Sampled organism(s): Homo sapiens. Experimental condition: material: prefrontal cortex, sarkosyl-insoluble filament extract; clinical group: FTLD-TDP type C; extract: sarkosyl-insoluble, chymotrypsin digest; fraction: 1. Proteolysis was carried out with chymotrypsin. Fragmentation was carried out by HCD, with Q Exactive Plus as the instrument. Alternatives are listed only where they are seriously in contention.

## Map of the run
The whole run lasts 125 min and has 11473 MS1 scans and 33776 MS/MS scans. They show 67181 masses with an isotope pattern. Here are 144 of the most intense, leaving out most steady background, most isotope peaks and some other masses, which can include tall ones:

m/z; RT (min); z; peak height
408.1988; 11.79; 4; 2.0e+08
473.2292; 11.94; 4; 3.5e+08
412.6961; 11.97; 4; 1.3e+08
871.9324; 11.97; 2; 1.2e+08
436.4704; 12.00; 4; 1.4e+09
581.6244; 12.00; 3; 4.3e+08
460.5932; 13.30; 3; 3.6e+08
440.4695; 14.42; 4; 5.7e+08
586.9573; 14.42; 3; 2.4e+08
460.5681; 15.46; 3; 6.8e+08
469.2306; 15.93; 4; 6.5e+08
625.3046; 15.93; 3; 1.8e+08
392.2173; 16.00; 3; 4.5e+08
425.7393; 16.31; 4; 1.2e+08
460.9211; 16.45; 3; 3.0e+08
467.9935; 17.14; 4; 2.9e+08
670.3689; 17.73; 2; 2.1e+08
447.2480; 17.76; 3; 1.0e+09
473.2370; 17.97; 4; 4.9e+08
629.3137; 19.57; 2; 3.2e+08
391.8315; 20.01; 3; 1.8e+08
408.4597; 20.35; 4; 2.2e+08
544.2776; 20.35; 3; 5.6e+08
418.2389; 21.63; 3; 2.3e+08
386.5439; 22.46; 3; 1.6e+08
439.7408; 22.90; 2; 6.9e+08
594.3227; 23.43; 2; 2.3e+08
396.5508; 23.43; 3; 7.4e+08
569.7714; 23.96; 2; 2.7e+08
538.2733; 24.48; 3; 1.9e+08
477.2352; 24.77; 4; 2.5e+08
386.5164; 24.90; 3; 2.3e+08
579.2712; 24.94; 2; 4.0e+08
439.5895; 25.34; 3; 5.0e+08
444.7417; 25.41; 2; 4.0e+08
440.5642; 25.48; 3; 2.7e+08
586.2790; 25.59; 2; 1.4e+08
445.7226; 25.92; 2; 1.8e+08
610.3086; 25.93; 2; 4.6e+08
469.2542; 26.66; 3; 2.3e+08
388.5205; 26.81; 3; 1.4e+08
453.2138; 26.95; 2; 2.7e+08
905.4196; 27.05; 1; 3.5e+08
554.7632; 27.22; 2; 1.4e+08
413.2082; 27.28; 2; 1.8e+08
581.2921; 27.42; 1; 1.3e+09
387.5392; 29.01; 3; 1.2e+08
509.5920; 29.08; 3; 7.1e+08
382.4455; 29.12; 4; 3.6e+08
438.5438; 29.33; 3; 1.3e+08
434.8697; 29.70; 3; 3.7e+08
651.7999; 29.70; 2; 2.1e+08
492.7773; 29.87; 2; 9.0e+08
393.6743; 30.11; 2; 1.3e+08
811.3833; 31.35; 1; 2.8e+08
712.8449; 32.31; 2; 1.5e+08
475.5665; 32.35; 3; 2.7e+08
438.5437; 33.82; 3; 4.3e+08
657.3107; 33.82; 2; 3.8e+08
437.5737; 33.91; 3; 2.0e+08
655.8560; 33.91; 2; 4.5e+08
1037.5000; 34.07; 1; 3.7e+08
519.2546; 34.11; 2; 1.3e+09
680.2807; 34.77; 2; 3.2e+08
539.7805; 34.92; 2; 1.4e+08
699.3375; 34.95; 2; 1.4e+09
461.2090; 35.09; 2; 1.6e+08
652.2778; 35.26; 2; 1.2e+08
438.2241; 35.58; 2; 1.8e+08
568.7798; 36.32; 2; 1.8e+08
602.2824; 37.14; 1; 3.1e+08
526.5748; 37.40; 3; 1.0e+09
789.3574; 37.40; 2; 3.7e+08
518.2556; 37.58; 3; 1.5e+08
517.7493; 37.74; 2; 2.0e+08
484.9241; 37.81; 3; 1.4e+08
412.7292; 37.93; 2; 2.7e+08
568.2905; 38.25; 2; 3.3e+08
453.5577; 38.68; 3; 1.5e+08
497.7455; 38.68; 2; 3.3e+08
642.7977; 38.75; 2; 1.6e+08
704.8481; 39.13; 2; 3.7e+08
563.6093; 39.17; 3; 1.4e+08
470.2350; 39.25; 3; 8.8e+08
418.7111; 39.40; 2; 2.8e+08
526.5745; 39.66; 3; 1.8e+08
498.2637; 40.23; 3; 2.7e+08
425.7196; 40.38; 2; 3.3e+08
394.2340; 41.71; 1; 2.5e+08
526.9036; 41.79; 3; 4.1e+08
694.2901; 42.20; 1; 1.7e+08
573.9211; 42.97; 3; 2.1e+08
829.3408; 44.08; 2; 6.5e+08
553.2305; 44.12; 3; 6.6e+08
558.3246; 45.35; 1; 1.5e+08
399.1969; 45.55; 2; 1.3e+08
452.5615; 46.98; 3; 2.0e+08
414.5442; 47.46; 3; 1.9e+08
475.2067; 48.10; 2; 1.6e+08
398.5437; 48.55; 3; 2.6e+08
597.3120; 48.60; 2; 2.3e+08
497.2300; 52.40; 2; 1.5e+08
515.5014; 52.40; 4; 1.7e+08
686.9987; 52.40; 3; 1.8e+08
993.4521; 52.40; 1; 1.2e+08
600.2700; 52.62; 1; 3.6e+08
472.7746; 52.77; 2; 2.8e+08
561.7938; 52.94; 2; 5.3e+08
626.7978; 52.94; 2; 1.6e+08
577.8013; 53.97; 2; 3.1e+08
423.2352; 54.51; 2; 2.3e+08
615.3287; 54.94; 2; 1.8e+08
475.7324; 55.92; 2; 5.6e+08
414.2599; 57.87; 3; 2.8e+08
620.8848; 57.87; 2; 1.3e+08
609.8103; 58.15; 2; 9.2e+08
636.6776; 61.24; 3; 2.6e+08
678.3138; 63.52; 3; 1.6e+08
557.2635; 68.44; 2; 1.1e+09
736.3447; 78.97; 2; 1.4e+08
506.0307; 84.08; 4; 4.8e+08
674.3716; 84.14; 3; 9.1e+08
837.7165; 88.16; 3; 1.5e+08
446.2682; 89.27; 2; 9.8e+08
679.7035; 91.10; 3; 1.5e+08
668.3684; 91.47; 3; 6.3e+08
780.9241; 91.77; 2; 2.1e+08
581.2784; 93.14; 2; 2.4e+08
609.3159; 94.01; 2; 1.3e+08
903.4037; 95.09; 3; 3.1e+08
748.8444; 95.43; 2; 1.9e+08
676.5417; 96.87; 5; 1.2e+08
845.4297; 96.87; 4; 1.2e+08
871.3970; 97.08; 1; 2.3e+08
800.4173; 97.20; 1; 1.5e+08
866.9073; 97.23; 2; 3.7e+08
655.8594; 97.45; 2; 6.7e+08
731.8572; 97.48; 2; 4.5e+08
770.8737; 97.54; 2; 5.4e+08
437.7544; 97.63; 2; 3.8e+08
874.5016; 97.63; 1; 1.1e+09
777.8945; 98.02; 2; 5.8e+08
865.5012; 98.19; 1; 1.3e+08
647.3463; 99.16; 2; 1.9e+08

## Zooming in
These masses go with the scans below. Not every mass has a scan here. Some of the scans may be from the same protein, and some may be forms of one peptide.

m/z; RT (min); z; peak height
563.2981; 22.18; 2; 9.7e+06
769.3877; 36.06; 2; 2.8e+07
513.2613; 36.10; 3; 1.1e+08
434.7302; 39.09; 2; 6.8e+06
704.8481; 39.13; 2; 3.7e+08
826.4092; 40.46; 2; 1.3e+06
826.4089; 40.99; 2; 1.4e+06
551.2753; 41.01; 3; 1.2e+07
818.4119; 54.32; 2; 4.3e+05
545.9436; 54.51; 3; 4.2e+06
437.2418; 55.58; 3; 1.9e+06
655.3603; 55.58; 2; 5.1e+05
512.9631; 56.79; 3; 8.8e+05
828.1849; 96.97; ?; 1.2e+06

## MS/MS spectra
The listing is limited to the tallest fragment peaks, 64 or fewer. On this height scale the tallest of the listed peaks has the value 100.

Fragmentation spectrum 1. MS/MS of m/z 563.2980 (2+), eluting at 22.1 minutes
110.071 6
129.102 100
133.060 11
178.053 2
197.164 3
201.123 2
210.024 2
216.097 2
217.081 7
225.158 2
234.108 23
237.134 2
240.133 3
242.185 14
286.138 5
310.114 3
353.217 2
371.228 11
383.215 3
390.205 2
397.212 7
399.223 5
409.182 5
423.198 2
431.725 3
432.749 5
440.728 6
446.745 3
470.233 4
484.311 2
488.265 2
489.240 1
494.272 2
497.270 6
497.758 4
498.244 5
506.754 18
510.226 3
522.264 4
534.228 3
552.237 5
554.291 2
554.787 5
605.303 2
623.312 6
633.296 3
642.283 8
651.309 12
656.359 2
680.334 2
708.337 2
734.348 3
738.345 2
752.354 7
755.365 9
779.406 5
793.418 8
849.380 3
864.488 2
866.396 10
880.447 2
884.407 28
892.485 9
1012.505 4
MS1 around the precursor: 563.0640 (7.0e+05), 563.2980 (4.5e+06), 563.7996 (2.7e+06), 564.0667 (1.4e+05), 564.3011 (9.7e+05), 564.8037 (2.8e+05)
Assignment: IKELGDHVTN (0.90)
Fragment matches: [(133.060, "y1"), (234.108, "y2"), (470.233, "y4"), (642.283, "y6"), (755.365, "y7"), (884.407, "y8"), (1012.505, "y9"), (506.754, "y9^2"), (242.185, "b2"), (371.228, "b3"), (484.311, "b4"), (656.359, "b6"), (793.418, "b7"), (397.212, "b7^2"), (892.485, "b8"), (446.745, "b8^2"), (497.270, "b9^2"), (216.097, "y2-H2O"), (217.081, "y2-NH3"), (738.345, "y7-NH3"), (866.396, "y8-H2O"), (498.244, "y9-NH3^2"), (225.158, "b2-NH3"), (353.217, "b3-H2O"), (488.265, "b9-H2O^2"), (864.488, "a8"), (554.291, "precursor-H2O^2"), (554.787, "precursor-NH3^2"), (201.123, "internal VT"), (237.134, "internal HV"), (286.138, "internal LGD"), (310.114, "internal GDH"), (409.182, "internal GDHV"), (423.198, "internal LGDH"), (110.071, "immonium H")]

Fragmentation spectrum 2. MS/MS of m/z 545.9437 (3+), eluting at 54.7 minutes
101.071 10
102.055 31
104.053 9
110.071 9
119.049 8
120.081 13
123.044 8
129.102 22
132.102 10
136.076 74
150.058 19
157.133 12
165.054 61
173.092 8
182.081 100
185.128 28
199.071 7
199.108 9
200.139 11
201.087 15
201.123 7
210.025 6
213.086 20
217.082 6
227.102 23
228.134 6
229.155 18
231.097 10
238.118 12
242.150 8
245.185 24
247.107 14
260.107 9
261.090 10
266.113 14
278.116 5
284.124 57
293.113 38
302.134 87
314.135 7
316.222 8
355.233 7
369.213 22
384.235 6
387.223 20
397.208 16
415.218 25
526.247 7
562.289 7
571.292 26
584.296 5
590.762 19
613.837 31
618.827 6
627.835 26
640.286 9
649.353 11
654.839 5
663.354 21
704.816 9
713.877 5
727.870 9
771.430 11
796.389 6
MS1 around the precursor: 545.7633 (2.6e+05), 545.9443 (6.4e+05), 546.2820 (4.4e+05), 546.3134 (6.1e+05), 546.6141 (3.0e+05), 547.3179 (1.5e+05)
Assignment: NLRKMGAPESGLAEY (0.99)
Fragment matches: [(182.081, "y1"), (228.134, "b2"), (384.235, "b3"), (771.430, "b7"), (571.292, "b11^2"), (627.835, "b12^2"), (663.354, "b13^2"), (727.870, "b14^2"), (293.113, "y2-H2O"), (562.289, "b11-H2O^2"), (618.827, "b12-H2O^2"), (654.839, "b13-NH3^2"), (200.139, "a2"), (242.150, "internal GLA"), (260.107, "internal MGA"), (314.135, "internal PES"), (102.055, "immonium E"), (104.053, "immonium M"), (136.076, "immonium Y")]

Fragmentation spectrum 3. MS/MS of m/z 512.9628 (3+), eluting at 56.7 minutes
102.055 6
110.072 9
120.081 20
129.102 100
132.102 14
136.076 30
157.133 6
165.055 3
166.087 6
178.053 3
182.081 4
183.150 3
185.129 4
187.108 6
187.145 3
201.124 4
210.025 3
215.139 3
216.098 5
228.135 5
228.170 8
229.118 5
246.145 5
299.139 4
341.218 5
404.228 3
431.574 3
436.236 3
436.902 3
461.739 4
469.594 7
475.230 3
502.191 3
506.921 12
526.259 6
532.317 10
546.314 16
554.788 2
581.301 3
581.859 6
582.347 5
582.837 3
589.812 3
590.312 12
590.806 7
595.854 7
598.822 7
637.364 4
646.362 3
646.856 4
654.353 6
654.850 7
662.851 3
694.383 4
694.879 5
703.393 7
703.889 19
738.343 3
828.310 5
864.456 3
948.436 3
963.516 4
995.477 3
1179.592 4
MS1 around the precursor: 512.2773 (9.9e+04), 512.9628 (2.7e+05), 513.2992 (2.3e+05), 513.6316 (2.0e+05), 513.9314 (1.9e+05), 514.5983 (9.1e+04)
Assignment: VKAIKELGDHVTNL (0.90)
Fragment matches: [(132.102, "y1"), (246.145, "y2"), (228.170, "b2"), (546.314, "b10^2"), (595.854, "b11^2"), (703.393, "b13^2"), (228.135, "y2-H2O"), (229.118, "y2-NH3"), (738.343, "y7-NH3"), (554.788, "y10-NH3^2"), (637.364, "b12-H2O^2"), (694.383, "b13-H2O^2"), (694.879, "b13-NH3^2"), (102.055, "immonium E"), (110.072, "immonium H")]

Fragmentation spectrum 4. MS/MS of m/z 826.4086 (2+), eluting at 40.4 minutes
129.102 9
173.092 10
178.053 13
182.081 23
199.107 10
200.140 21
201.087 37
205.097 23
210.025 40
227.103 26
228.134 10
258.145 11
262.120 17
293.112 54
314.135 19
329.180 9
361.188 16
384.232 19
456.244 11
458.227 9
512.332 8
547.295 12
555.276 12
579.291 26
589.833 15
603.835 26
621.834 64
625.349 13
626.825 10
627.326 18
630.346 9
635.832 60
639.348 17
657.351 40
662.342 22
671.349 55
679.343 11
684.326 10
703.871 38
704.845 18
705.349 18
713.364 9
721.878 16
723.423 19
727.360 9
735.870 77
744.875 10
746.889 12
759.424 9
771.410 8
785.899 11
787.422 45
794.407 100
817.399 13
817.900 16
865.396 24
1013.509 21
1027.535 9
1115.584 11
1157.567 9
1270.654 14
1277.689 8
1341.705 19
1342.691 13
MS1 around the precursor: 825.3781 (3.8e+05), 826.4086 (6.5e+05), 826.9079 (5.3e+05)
Compared with scan 2, the neutral mass is about 15.99 Da heavier. The peaks in common include that scan's b2, b3 and y1. Shifted by that mass, divided by the ion's charge: scan 2's b7 to 787.422, b11^2 to 579.291, b12^2 to 635.832, b13^2 to 671.349, b14^2 to 735.870.
Assignment: NLRKM[Oxidation]GAPESGLAEY (0.99)
Fragment matches: [(182.081, "y1"), (865.396, "y8"), (228.134, "b2"), (384.232, "b3"), (512.332, "b4"), (787.422, "b7"), (1013.509, "b9"), (1157.567, "b11"), (579.291, "b11^2"), (1270.654, "b12"), (635.832, "b12^2"), (1341.705, "b13"), (671.349, "b13^2"), (735.870, "b14^2"), (293.112, "y2-H2O"), (723.423, "b7-CH4SO"), (626.825, "b12-H2O^2"), (627.326, "b12-NH3^2"), (1277.689, "b13-CH4SO"), (662.342, "b13-H2O^2"), (727.360, "b14-NH3^2"), (200.140, "a2"), (759.424, "a7"), (794.407, "precursor-CH4SO^2"), (817.399, "precursor-H2O^2"), (817.900, "precursor-NH3^2"), (173.092, "internal AE-CO"), (199.107, "internal PE-CO"), (201.087, "internal AE"), (227.103, "internal PE"), (258.145, "internal SGL"), (314.135, "internal PES"), (329.180, "internal SGLA"), (555.276, "internal PESGLA")]

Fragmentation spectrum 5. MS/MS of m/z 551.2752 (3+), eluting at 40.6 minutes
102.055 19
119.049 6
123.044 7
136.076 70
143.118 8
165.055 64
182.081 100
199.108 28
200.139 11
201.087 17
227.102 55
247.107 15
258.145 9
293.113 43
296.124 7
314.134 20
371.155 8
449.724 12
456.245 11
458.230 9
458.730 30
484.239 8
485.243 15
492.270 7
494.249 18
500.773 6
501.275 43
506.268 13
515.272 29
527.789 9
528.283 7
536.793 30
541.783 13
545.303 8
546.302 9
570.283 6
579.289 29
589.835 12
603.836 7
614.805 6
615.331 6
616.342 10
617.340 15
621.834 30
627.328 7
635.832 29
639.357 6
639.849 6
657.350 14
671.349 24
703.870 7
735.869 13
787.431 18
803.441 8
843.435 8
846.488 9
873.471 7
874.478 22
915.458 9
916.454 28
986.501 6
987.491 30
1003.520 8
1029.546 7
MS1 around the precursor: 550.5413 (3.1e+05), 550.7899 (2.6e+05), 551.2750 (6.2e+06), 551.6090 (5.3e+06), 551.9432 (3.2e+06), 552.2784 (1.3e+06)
The same neutral mass as scan 4, in a different charge state and at about the same time. Recurring here: that scan's b11^2, b12^2, b13^2, b14^2 and y1.
Assignment: NLRKM[Oxidation]GAPESGLAEY (0.90)
Fragment matches: [(182.081, "y1"), (579.289, "b11^2"), (635.832, "b12^2"), (671.349, "b13^2"), (735.869, "b14^2"), (293.113, "y2-H2O"), (570.283, "b11-H2O^2"), (200.139, "a2"), (258.145, "internal SGL"), (296.124, "internal PES-H2O"), (314.134, "internal PES"), (371.155, "internal PESG"), (484.239, "internal PESGL"), (102.055, "immonium E"), (136.076, "immonium Y")]

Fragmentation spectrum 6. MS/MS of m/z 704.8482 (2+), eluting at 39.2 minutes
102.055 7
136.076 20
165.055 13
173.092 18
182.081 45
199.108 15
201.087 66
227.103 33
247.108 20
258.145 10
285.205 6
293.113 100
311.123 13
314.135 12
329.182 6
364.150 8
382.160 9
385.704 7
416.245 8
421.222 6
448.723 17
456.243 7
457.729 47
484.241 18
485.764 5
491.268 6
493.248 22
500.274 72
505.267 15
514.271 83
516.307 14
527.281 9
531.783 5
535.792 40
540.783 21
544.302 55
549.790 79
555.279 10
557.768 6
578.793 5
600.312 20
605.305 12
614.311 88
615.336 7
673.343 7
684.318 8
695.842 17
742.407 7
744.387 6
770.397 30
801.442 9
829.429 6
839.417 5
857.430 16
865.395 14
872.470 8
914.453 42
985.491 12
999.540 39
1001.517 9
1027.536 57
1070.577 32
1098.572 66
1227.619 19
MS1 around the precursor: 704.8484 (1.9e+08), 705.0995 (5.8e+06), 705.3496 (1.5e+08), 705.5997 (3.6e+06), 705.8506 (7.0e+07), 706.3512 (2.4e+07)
Relative to scan 2, this peptide measures about 227.13 Da lighter. Recurring here: scan 2's y1. Moved by the same mass, divided by the ion's charge: that scan's b7 to 544.302 (b5 here), b11^2 to 457.729 (b9^2 here), b12^2 to 514.271 (b10^2 here), b13^2 to 549.790 (b11^2 here), b14^2 to 614.311 (b12^2 here).
Assignment: RKMGAPESGLAEY (0.99)
Fragment matches: [(182.081, "y1"), (311.123, "y2"), (382.160, "y3"), (865.395, "y8"), (285.205, "b2"), (416.245, "b3"), (544.302, "b5"), (770.397, "b7"), (385.704, "b7^2"), (857.430, "b8"), (914.453, "b9"), (457.729, "b9^2"), (1027.536, "b10"), (514.271, "b10^2"), (1098.572, "b11"), (549.790, "b11^2"), (1227.619, "b12"), (614.311, "b12^2"), (293.113, "y2-H2O"), (364.150, "y3-H2O"), (456.243, "b4-NH3"), (527.281, "b5-NH3"), (839.417, "b8-H2O"), (448.723, "b9-H2O^2"), (505.267, "b10-H2O^2"), (540.783, "b11-H2O^2"), (605.305, "b12-H2O^2"), (516.307, "a5"), (742.407, "a7"), (829.429, "a8"), (999.540, "a10"), (1070.577, "a11"), (695.842, "precursor-H2O^2"), (173.092, "internal AE-CO"), (199.108, "internal PE-CO"), (201.087, "internal AE"), (227.103, "internal PE"), (258.145, "internal SGL"), (314.135, "internal PES"), (329.182, "internal SGLA"), (484.241, "internal PESGL"), (555.279, "internal PESGLA"), (102.055, "immonium E"), (136.076, "immonium Y")]

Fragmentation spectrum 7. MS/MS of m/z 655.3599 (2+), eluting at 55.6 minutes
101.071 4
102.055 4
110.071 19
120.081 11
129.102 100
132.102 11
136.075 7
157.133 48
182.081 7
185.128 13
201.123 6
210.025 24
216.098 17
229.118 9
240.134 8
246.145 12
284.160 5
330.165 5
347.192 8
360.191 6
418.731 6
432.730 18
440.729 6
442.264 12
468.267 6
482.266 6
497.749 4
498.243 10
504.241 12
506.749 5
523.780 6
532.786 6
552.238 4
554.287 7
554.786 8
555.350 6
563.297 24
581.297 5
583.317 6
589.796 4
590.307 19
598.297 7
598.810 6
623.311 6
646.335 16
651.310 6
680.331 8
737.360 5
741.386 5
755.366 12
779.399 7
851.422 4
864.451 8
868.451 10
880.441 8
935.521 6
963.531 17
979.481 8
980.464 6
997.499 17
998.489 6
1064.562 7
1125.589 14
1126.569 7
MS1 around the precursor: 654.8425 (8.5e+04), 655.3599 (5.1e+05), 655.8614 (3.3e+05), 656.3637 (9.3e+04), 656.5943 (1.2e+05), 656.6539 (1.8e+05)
Compared with scan 3, this peptide measures about 227.16 Da lighter. The peaks in common include that scan's y1 and y2. Moved by the same mass, divided by the ion's charge: that scan's b10^2 to 432.730 (b8^2 here), b11^2 to 482.266 (b9^2 here).
Assignment: AIKELGDHVTNL (0.99)
Fragment matches: [(132.102, "y1"), (246.145, "y2"), (347.192, "y3"), (583.317, "y5"), (755.366, "y7"), (868.451, "y8"), (997.499, "y9"), (1125.589, "y10"), (563.297, "y10^2"), (185.128, "b2"), (442.264, "b4"), (555.350, "b5"), (864.451, "b8"), (432.730, "b8^2"), (963.531, "b9"), (482.266, "b9^2"), (1064.562, "b10"), (532.786, "b10^2"), (229.118, "y2-NH3"), (330.165, "y3-NH3"), (680.331, "y6-H2O"), (737.360, "y7-H2O"), (851.422, "y8-NH3"), (979.481, "y9-H2O"), (980.464, "y9-NH3"), (554.287, "y10-H2O^2"), (554.786, "y10-NH3^2"), (523.780, "b10-H2O^2"), (581.297, "b11-NH3^2"), (157.133, "a2"), (201.123, "internal VT"), (216.098, "internal TN"), (102.055, "immonium E"), (110.071, "immonium H")]

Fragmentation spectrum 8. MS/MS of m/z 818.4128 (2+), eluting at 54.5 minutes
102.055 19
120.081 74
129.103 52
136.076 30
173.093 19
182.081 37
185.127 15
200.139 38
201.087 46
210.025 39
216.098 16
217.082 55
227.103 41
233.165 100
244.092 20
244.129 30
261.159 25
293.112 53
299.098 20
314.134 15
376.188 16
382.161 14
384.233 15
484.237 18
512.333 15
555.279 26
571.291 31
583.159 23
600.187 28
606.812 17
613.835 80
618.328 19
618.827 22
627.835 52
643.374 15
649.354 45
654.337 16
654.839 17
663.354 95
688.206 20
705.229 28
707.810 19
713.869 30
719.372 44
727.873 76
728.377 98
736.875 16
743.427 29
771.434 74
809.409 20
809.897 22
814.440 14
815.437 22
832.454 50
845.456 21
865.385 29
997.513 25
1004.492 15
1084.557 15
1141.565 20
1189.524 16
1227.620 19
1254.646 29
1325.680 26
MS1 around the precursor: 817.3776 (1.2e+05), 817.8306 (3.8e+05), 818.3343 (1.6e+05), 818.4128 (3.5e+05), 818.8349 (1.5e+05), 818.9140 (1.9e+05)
The same neutral mass as scan 2, in a different charge state and at about the same time. Recurring here: scan 2's b3, b7, b11^2, b12^2, b13^2, b14^2 and y1.
Assignment: NLRKMGAPESGLAEY (0.99)
Fragment matches: [(182.081, "y1"), (382.161, "y3"), (865.385, "y8"), (384.233, "b3"), (512.333, "b4"), (643.374, "b5"), (771.434, "b7"), (997.513, "b9"), (1084.557, "b10"), (1141.565, "b11"), (571.291, "b11^2"), (1254.646, "b12"), (627.835, "b12^2"), (1325.680, "b13"), (663.354, "b13^2"), (727.873, "b14^2"), (293.112, "y2-H2O"), (618.827, "b12-H2O^2"), (654.337, "b13-H2O^2"), (654.839, "b13-NH3^2"), (719.372, "b14-NH3^2"), (200.139, "a2"), (809.409, "precursor-H2O^2"), (809.897, "precursor-NH3^2"), (314.134, "internal PES"), (484.237, "internal PESGL"), (555.279, "internal PESGLA"), (102.055, "immonium E"), (136.076, "immonium Y"), (728.377, "b14^2+i")]

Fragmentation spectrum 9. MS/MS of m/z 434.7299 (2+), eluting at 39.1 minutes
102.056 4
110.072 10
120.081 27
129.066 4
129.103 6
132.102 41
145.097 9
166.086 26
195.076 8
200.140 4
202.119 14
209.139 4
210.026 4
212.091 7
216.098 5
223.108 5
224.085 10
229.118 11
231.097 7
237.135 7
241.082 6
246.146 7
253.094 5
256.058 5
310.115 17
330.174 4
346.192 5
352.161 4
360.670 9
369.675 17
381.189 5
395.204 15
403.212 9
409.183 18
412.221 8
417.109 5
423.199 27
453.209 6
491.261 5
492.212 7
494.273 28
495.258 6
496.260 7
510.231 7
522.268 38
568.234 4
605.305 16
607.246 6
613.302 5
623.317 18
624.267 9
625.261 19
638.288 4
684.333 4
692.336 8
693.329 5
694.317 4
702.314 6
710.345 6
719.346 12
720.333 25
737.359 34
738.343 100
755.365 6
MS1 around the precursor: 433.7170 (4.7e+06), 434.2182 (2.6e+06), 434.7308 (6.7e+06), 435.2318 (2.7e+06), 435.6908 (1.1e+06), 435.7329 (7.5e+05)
Against scan 7, the neutral mass is about 441.26 Da lighter. Shared peaks include scan 7's y1, y2 and y7. Moved by the same mass: scan 7's b8 to 423.199 (b4 here), b9 to 522.268 (b5 here), b10 to 623.317 (b6 here).
Assignment: LGDHVTNL (0.99)
Fragment matches: [(132.102, "y1"), (246.146, "y2"), (755.365, "y7"), (423.199, "b4"), (522.268, "b5"), (623.317, "b6"), (737.359, "b7"), (229.118, "y2-NH3"), (738.343, "y7-NH3"), (369.675, "y7-NH3^2"), (605.305, "b6-H2O"), (719.346, "b7-H2O"), (720.333, "b7-NH3"), (360.670, "b7-NH3^2"), (395.204, "a4"), (494.273, "a5"), (209.139, "internal HV-CO"), (216.098, "internal TN"), (237.135, "internal HV"), (253.094, "internal DH"), (310.115, "internal GDH"), (352.161, "internal DHV"), (409.183, "internal GDHV"), (453.209, "internal DHVT"), (110.072, "immonium H")]

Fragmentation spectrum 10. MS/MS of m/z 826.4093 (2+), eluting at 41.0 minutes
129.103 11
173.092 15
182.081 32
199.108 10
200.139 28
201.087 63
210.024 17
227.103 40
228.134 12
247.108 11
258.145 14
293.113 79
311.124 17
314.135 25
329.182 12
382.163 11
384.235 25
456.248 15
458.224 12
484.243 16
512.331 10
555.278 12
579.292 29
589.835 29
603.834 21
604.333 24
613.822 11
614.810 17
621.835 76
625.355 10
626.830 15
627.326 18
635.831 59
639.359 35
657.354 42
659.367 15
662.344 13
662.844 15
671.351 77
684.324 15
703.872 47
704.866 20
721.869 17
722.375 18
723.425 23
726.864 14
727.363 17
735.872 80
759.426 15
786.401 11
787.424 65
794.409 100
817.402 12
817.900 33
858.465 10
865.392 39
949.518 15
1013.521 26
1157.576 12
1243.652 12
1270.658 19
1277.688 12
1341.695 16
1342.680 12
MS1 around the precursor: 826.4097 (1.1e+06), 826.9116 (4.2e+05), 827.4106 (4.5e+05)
The same neutral mass as scan 5, at another charge and at about the same time. Shared peaks include scan 5's b11^2, b12^2, b13^2, b14^2 and y1.
Assignment: NLRKM[Oxidation]GAPESGLAEY (0.99)
Fragment matches: [(182.081, "y1"), (311.124, "y2"), (382.163, "y3"), (865.392, "y8"), (228.134, "b2"), (384.235, "b3"), (512.331, "b4"), (659.367, "b5"), (787.424, "b7"), (1013.521, "b9"), (1157.576, "b11"), (579.292, "b11^2"), (1270.658, "b12"), (635.831, "b12^2"), (1341.695, "b13"), (671.351, "b13^2"), (735.872, "b14^2"), (293.113, "y2-H2O"), (723.425, "b7-CH4SO"), (949.518, "b9-CH4SO"), (626.830, "b12-H2O^2"), (627.326, "b12-NH3^2"), (662.344, "b13-H2O^2"), (662.844, "b13-NH3^2"), (726.864, "b14-H2O^2"), (727.363, "b14-NH3^2"), (200.139, "a2"), (759.426, "a7"), (794.409, "precursor-CH4SO^2"), (817.402, "precursor-H2O^2"), (817.900, "precursor-NH3^2"), (173.092, "internal AE-CO"), (199.108, "internal PE-CO"), (201.087, "internal AE"), (227.103, "internal PE"), (258.145, "internal SGL"), (314.135, "internal PES"), (329.182, "internal SGLA"), (484.243, "internal PESGL"), (555.278, "internal PESGLA")]

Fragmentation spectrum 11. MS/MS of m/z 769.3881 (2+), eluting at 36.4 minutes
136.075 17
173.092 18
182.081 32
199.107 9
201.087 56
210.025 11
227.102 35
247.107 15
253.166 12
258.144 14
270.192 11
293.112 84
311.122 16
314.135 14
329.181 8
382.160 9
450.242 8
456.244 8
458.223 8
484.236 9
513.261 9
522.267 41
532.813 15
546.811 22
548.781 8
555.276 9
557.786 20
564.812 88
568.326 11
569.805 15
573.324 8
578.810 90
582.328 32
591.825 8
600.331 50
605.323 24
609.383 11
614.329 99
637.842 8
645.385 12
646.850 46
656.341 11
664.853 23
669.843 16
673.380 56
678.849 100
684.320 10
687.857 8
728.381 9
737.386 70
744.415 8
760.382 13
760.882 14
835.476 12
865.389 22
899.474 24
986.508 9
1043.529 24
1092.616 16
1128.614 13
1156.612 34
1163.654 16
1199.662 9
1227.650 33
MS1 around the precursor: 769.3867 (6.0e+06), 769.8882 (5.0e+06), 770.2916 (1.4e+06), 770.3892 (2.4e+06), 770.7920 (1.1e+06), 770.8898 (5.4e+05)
Relative to scan 4, the neutral mass is about 114.04 Da lighter. Recurring here: that scan's y1 and y8. Shifted by that mass, divided by the ion's charge: that scan's b3 to 270.192 (b2 here), b7 to 673.380 (b6 here), b9 to 899.474 (b8 here), b11 to 1043.529 (b10 here), b11^2 to 522.267 (b10^2 here).
Assignment: LRKM[Oxidation]GAPESGLAEY (0.99)
Fragment matches: [(182.081, "y1"), (311.122, "y2"), (382.160, "y3"), (865.389, "y8"), (270.192, "b2"), (673.380, "b6"), (899.474, "b8"), (450.242, "b8^2"), (986.508, "b9"), (1043.529, "b10"), (522.267, "b10^2"), (1156.612, "b11"), (578.810, "b11^2"), (1227.650, "b12"), (614.329, "b12^2"), (678.849, "b13^2"), (293.112, "y2-H2O"), (253.166, "b2-NH3"), (609.383, "b6-CH4SO"), (835.476, "b8-CH4SO"), (513.261, "b10-H2O^2"), (1092.616, "b11-CH4SO"), (569.805, "b11-H2O^2"), (1163.654, "b12-CH4SO"), (605.323, "b12-H2O^2"), (669.843, "b13-H2O^2"), (645.385, "a6"), (1128.614, "a11"), (737.386, "precursor-CH4SO^2"), (760.382, "precursor-H2O^2"), (173.092, "internal AE-CO"), (199.107, "internal PE-CO"), (201.087, "internal AE"), (227.102, "internal PE"), (258.144, "internal SGL"), (314.135, "internal PES"), (329.181, "internal SGLA"), (484.236, "internal PESGL"), (555.276, "internal PESGLA"), (136.075, "immonium Y"), (760.882, "precursor-H2O^2+i")]

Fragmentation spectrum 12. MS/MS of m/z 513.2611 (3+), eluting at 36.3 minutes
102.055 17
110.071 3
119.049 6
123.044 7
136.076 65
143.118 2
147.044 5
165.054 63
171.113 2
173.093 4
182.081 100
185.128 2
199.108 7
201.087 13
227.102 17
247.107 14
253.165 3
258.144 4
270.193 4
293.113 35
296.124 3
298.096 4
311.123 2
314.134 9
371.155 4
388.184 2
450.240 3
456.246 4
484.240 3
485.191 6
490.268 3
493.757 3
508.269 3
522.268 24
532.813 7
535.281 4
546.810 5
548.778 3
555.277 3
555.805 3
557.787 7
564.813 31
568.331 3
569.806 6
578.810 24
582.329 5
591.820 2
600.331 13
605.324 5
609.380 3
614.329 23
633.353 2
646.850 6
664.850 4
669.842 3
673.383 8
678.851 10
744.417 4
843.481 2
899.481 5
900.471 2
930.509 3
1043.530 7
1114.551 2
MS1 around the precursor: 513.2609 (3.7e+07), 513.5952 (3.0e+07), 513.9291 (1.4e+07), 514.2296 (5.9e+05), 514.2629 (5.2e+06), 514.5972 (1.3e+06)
The same neutral mass as scan 11, in a different charge state and at about the same time. Recurring here: scan 11's b8^2, b10, b10^2, b11^2, b12^2, b13^2, y1 and y2.
Assignment: LRKM[Oxidation]GAPESGLAEY (0.99)
Fragment matches: [(182.081, "y1"), (311.123, "y2"), (270.193, "b2"), (673.383, "b6"), (899.481, "b8"), (450.240, "b8^2"), (493.757, "b9^2"), (1043.530, "b10"), (522.268, "b10^2"), (578.810, "b11^2"), (614.329, "b12^2"), (678.851, "b13^2"), (293.113, "y2-H2O"), (253.165, "b2-NH3"), (609.380, "b6-CH4SO"), (569.806, "b11-H2O^2"), (605.324, "b12-H2O^2"), (669.842, "b13-H2O^2"), (143.118, "internal GL-CO"), (171.113, "internal GL"), (173.093, "internal AE-CO"), (185.128, "internal LA"), (199.108, "internal PE-CO"), (201.087, "internal AE"), (227.102, "internal PE"), (258.144, "internal SGL"), (296.124, "internal PES-H2O"), (314.134, "internal PES"), (371.155, "internal PESG"), (484.240, "internal PESGL"), (555.277, "internal PESGLA"), (102.055, "immonium E"), (136.076, "immonium Y")]

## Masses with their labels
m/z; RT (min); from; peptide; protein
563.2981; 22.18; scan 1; IKELGDHVTN; -
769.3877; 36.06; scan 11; LRKM[Oxidation]GAPESGLAEY; FTH1
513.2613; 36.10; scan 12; LRKM[Oxidation]GAPESGLAEY; FTH1
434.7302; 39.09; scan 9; LGDHVTNL; FTH1
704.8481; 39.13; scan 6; RKMGAPESGLAEY; FTH1
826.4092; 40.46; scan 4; NLRKM[Oxidation]GAPESGLAEY; FTH1
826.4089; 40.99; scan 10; NLRKM[Oxidation]GAPESGLAEY; FTH1
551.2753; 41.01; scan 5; NLRKM[Oxidation]GAPESGLAEY; FTH1
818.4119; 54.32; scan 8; NLRKMGAPESGLAEY; FTH1
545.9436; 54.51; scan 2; NLRKMGAPESGLAEY; FTH1
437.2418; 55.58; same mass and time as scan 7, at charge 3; AIKELGDHVTNL; FTH1
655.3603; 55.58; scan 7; AIKELGDHVTNL; FTH1
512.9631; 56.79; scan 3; VKAIKELGDHVTNL; FTH1
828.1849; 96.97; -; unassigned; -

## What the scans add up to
- Scans 2, 3, 4, 5, 6, 7, 8, 9, 10, 11 and 12: 6 peptides of Ferritin heavy chain (FTH1, P02794). These scans cover residues 143-169 of its 183 residues.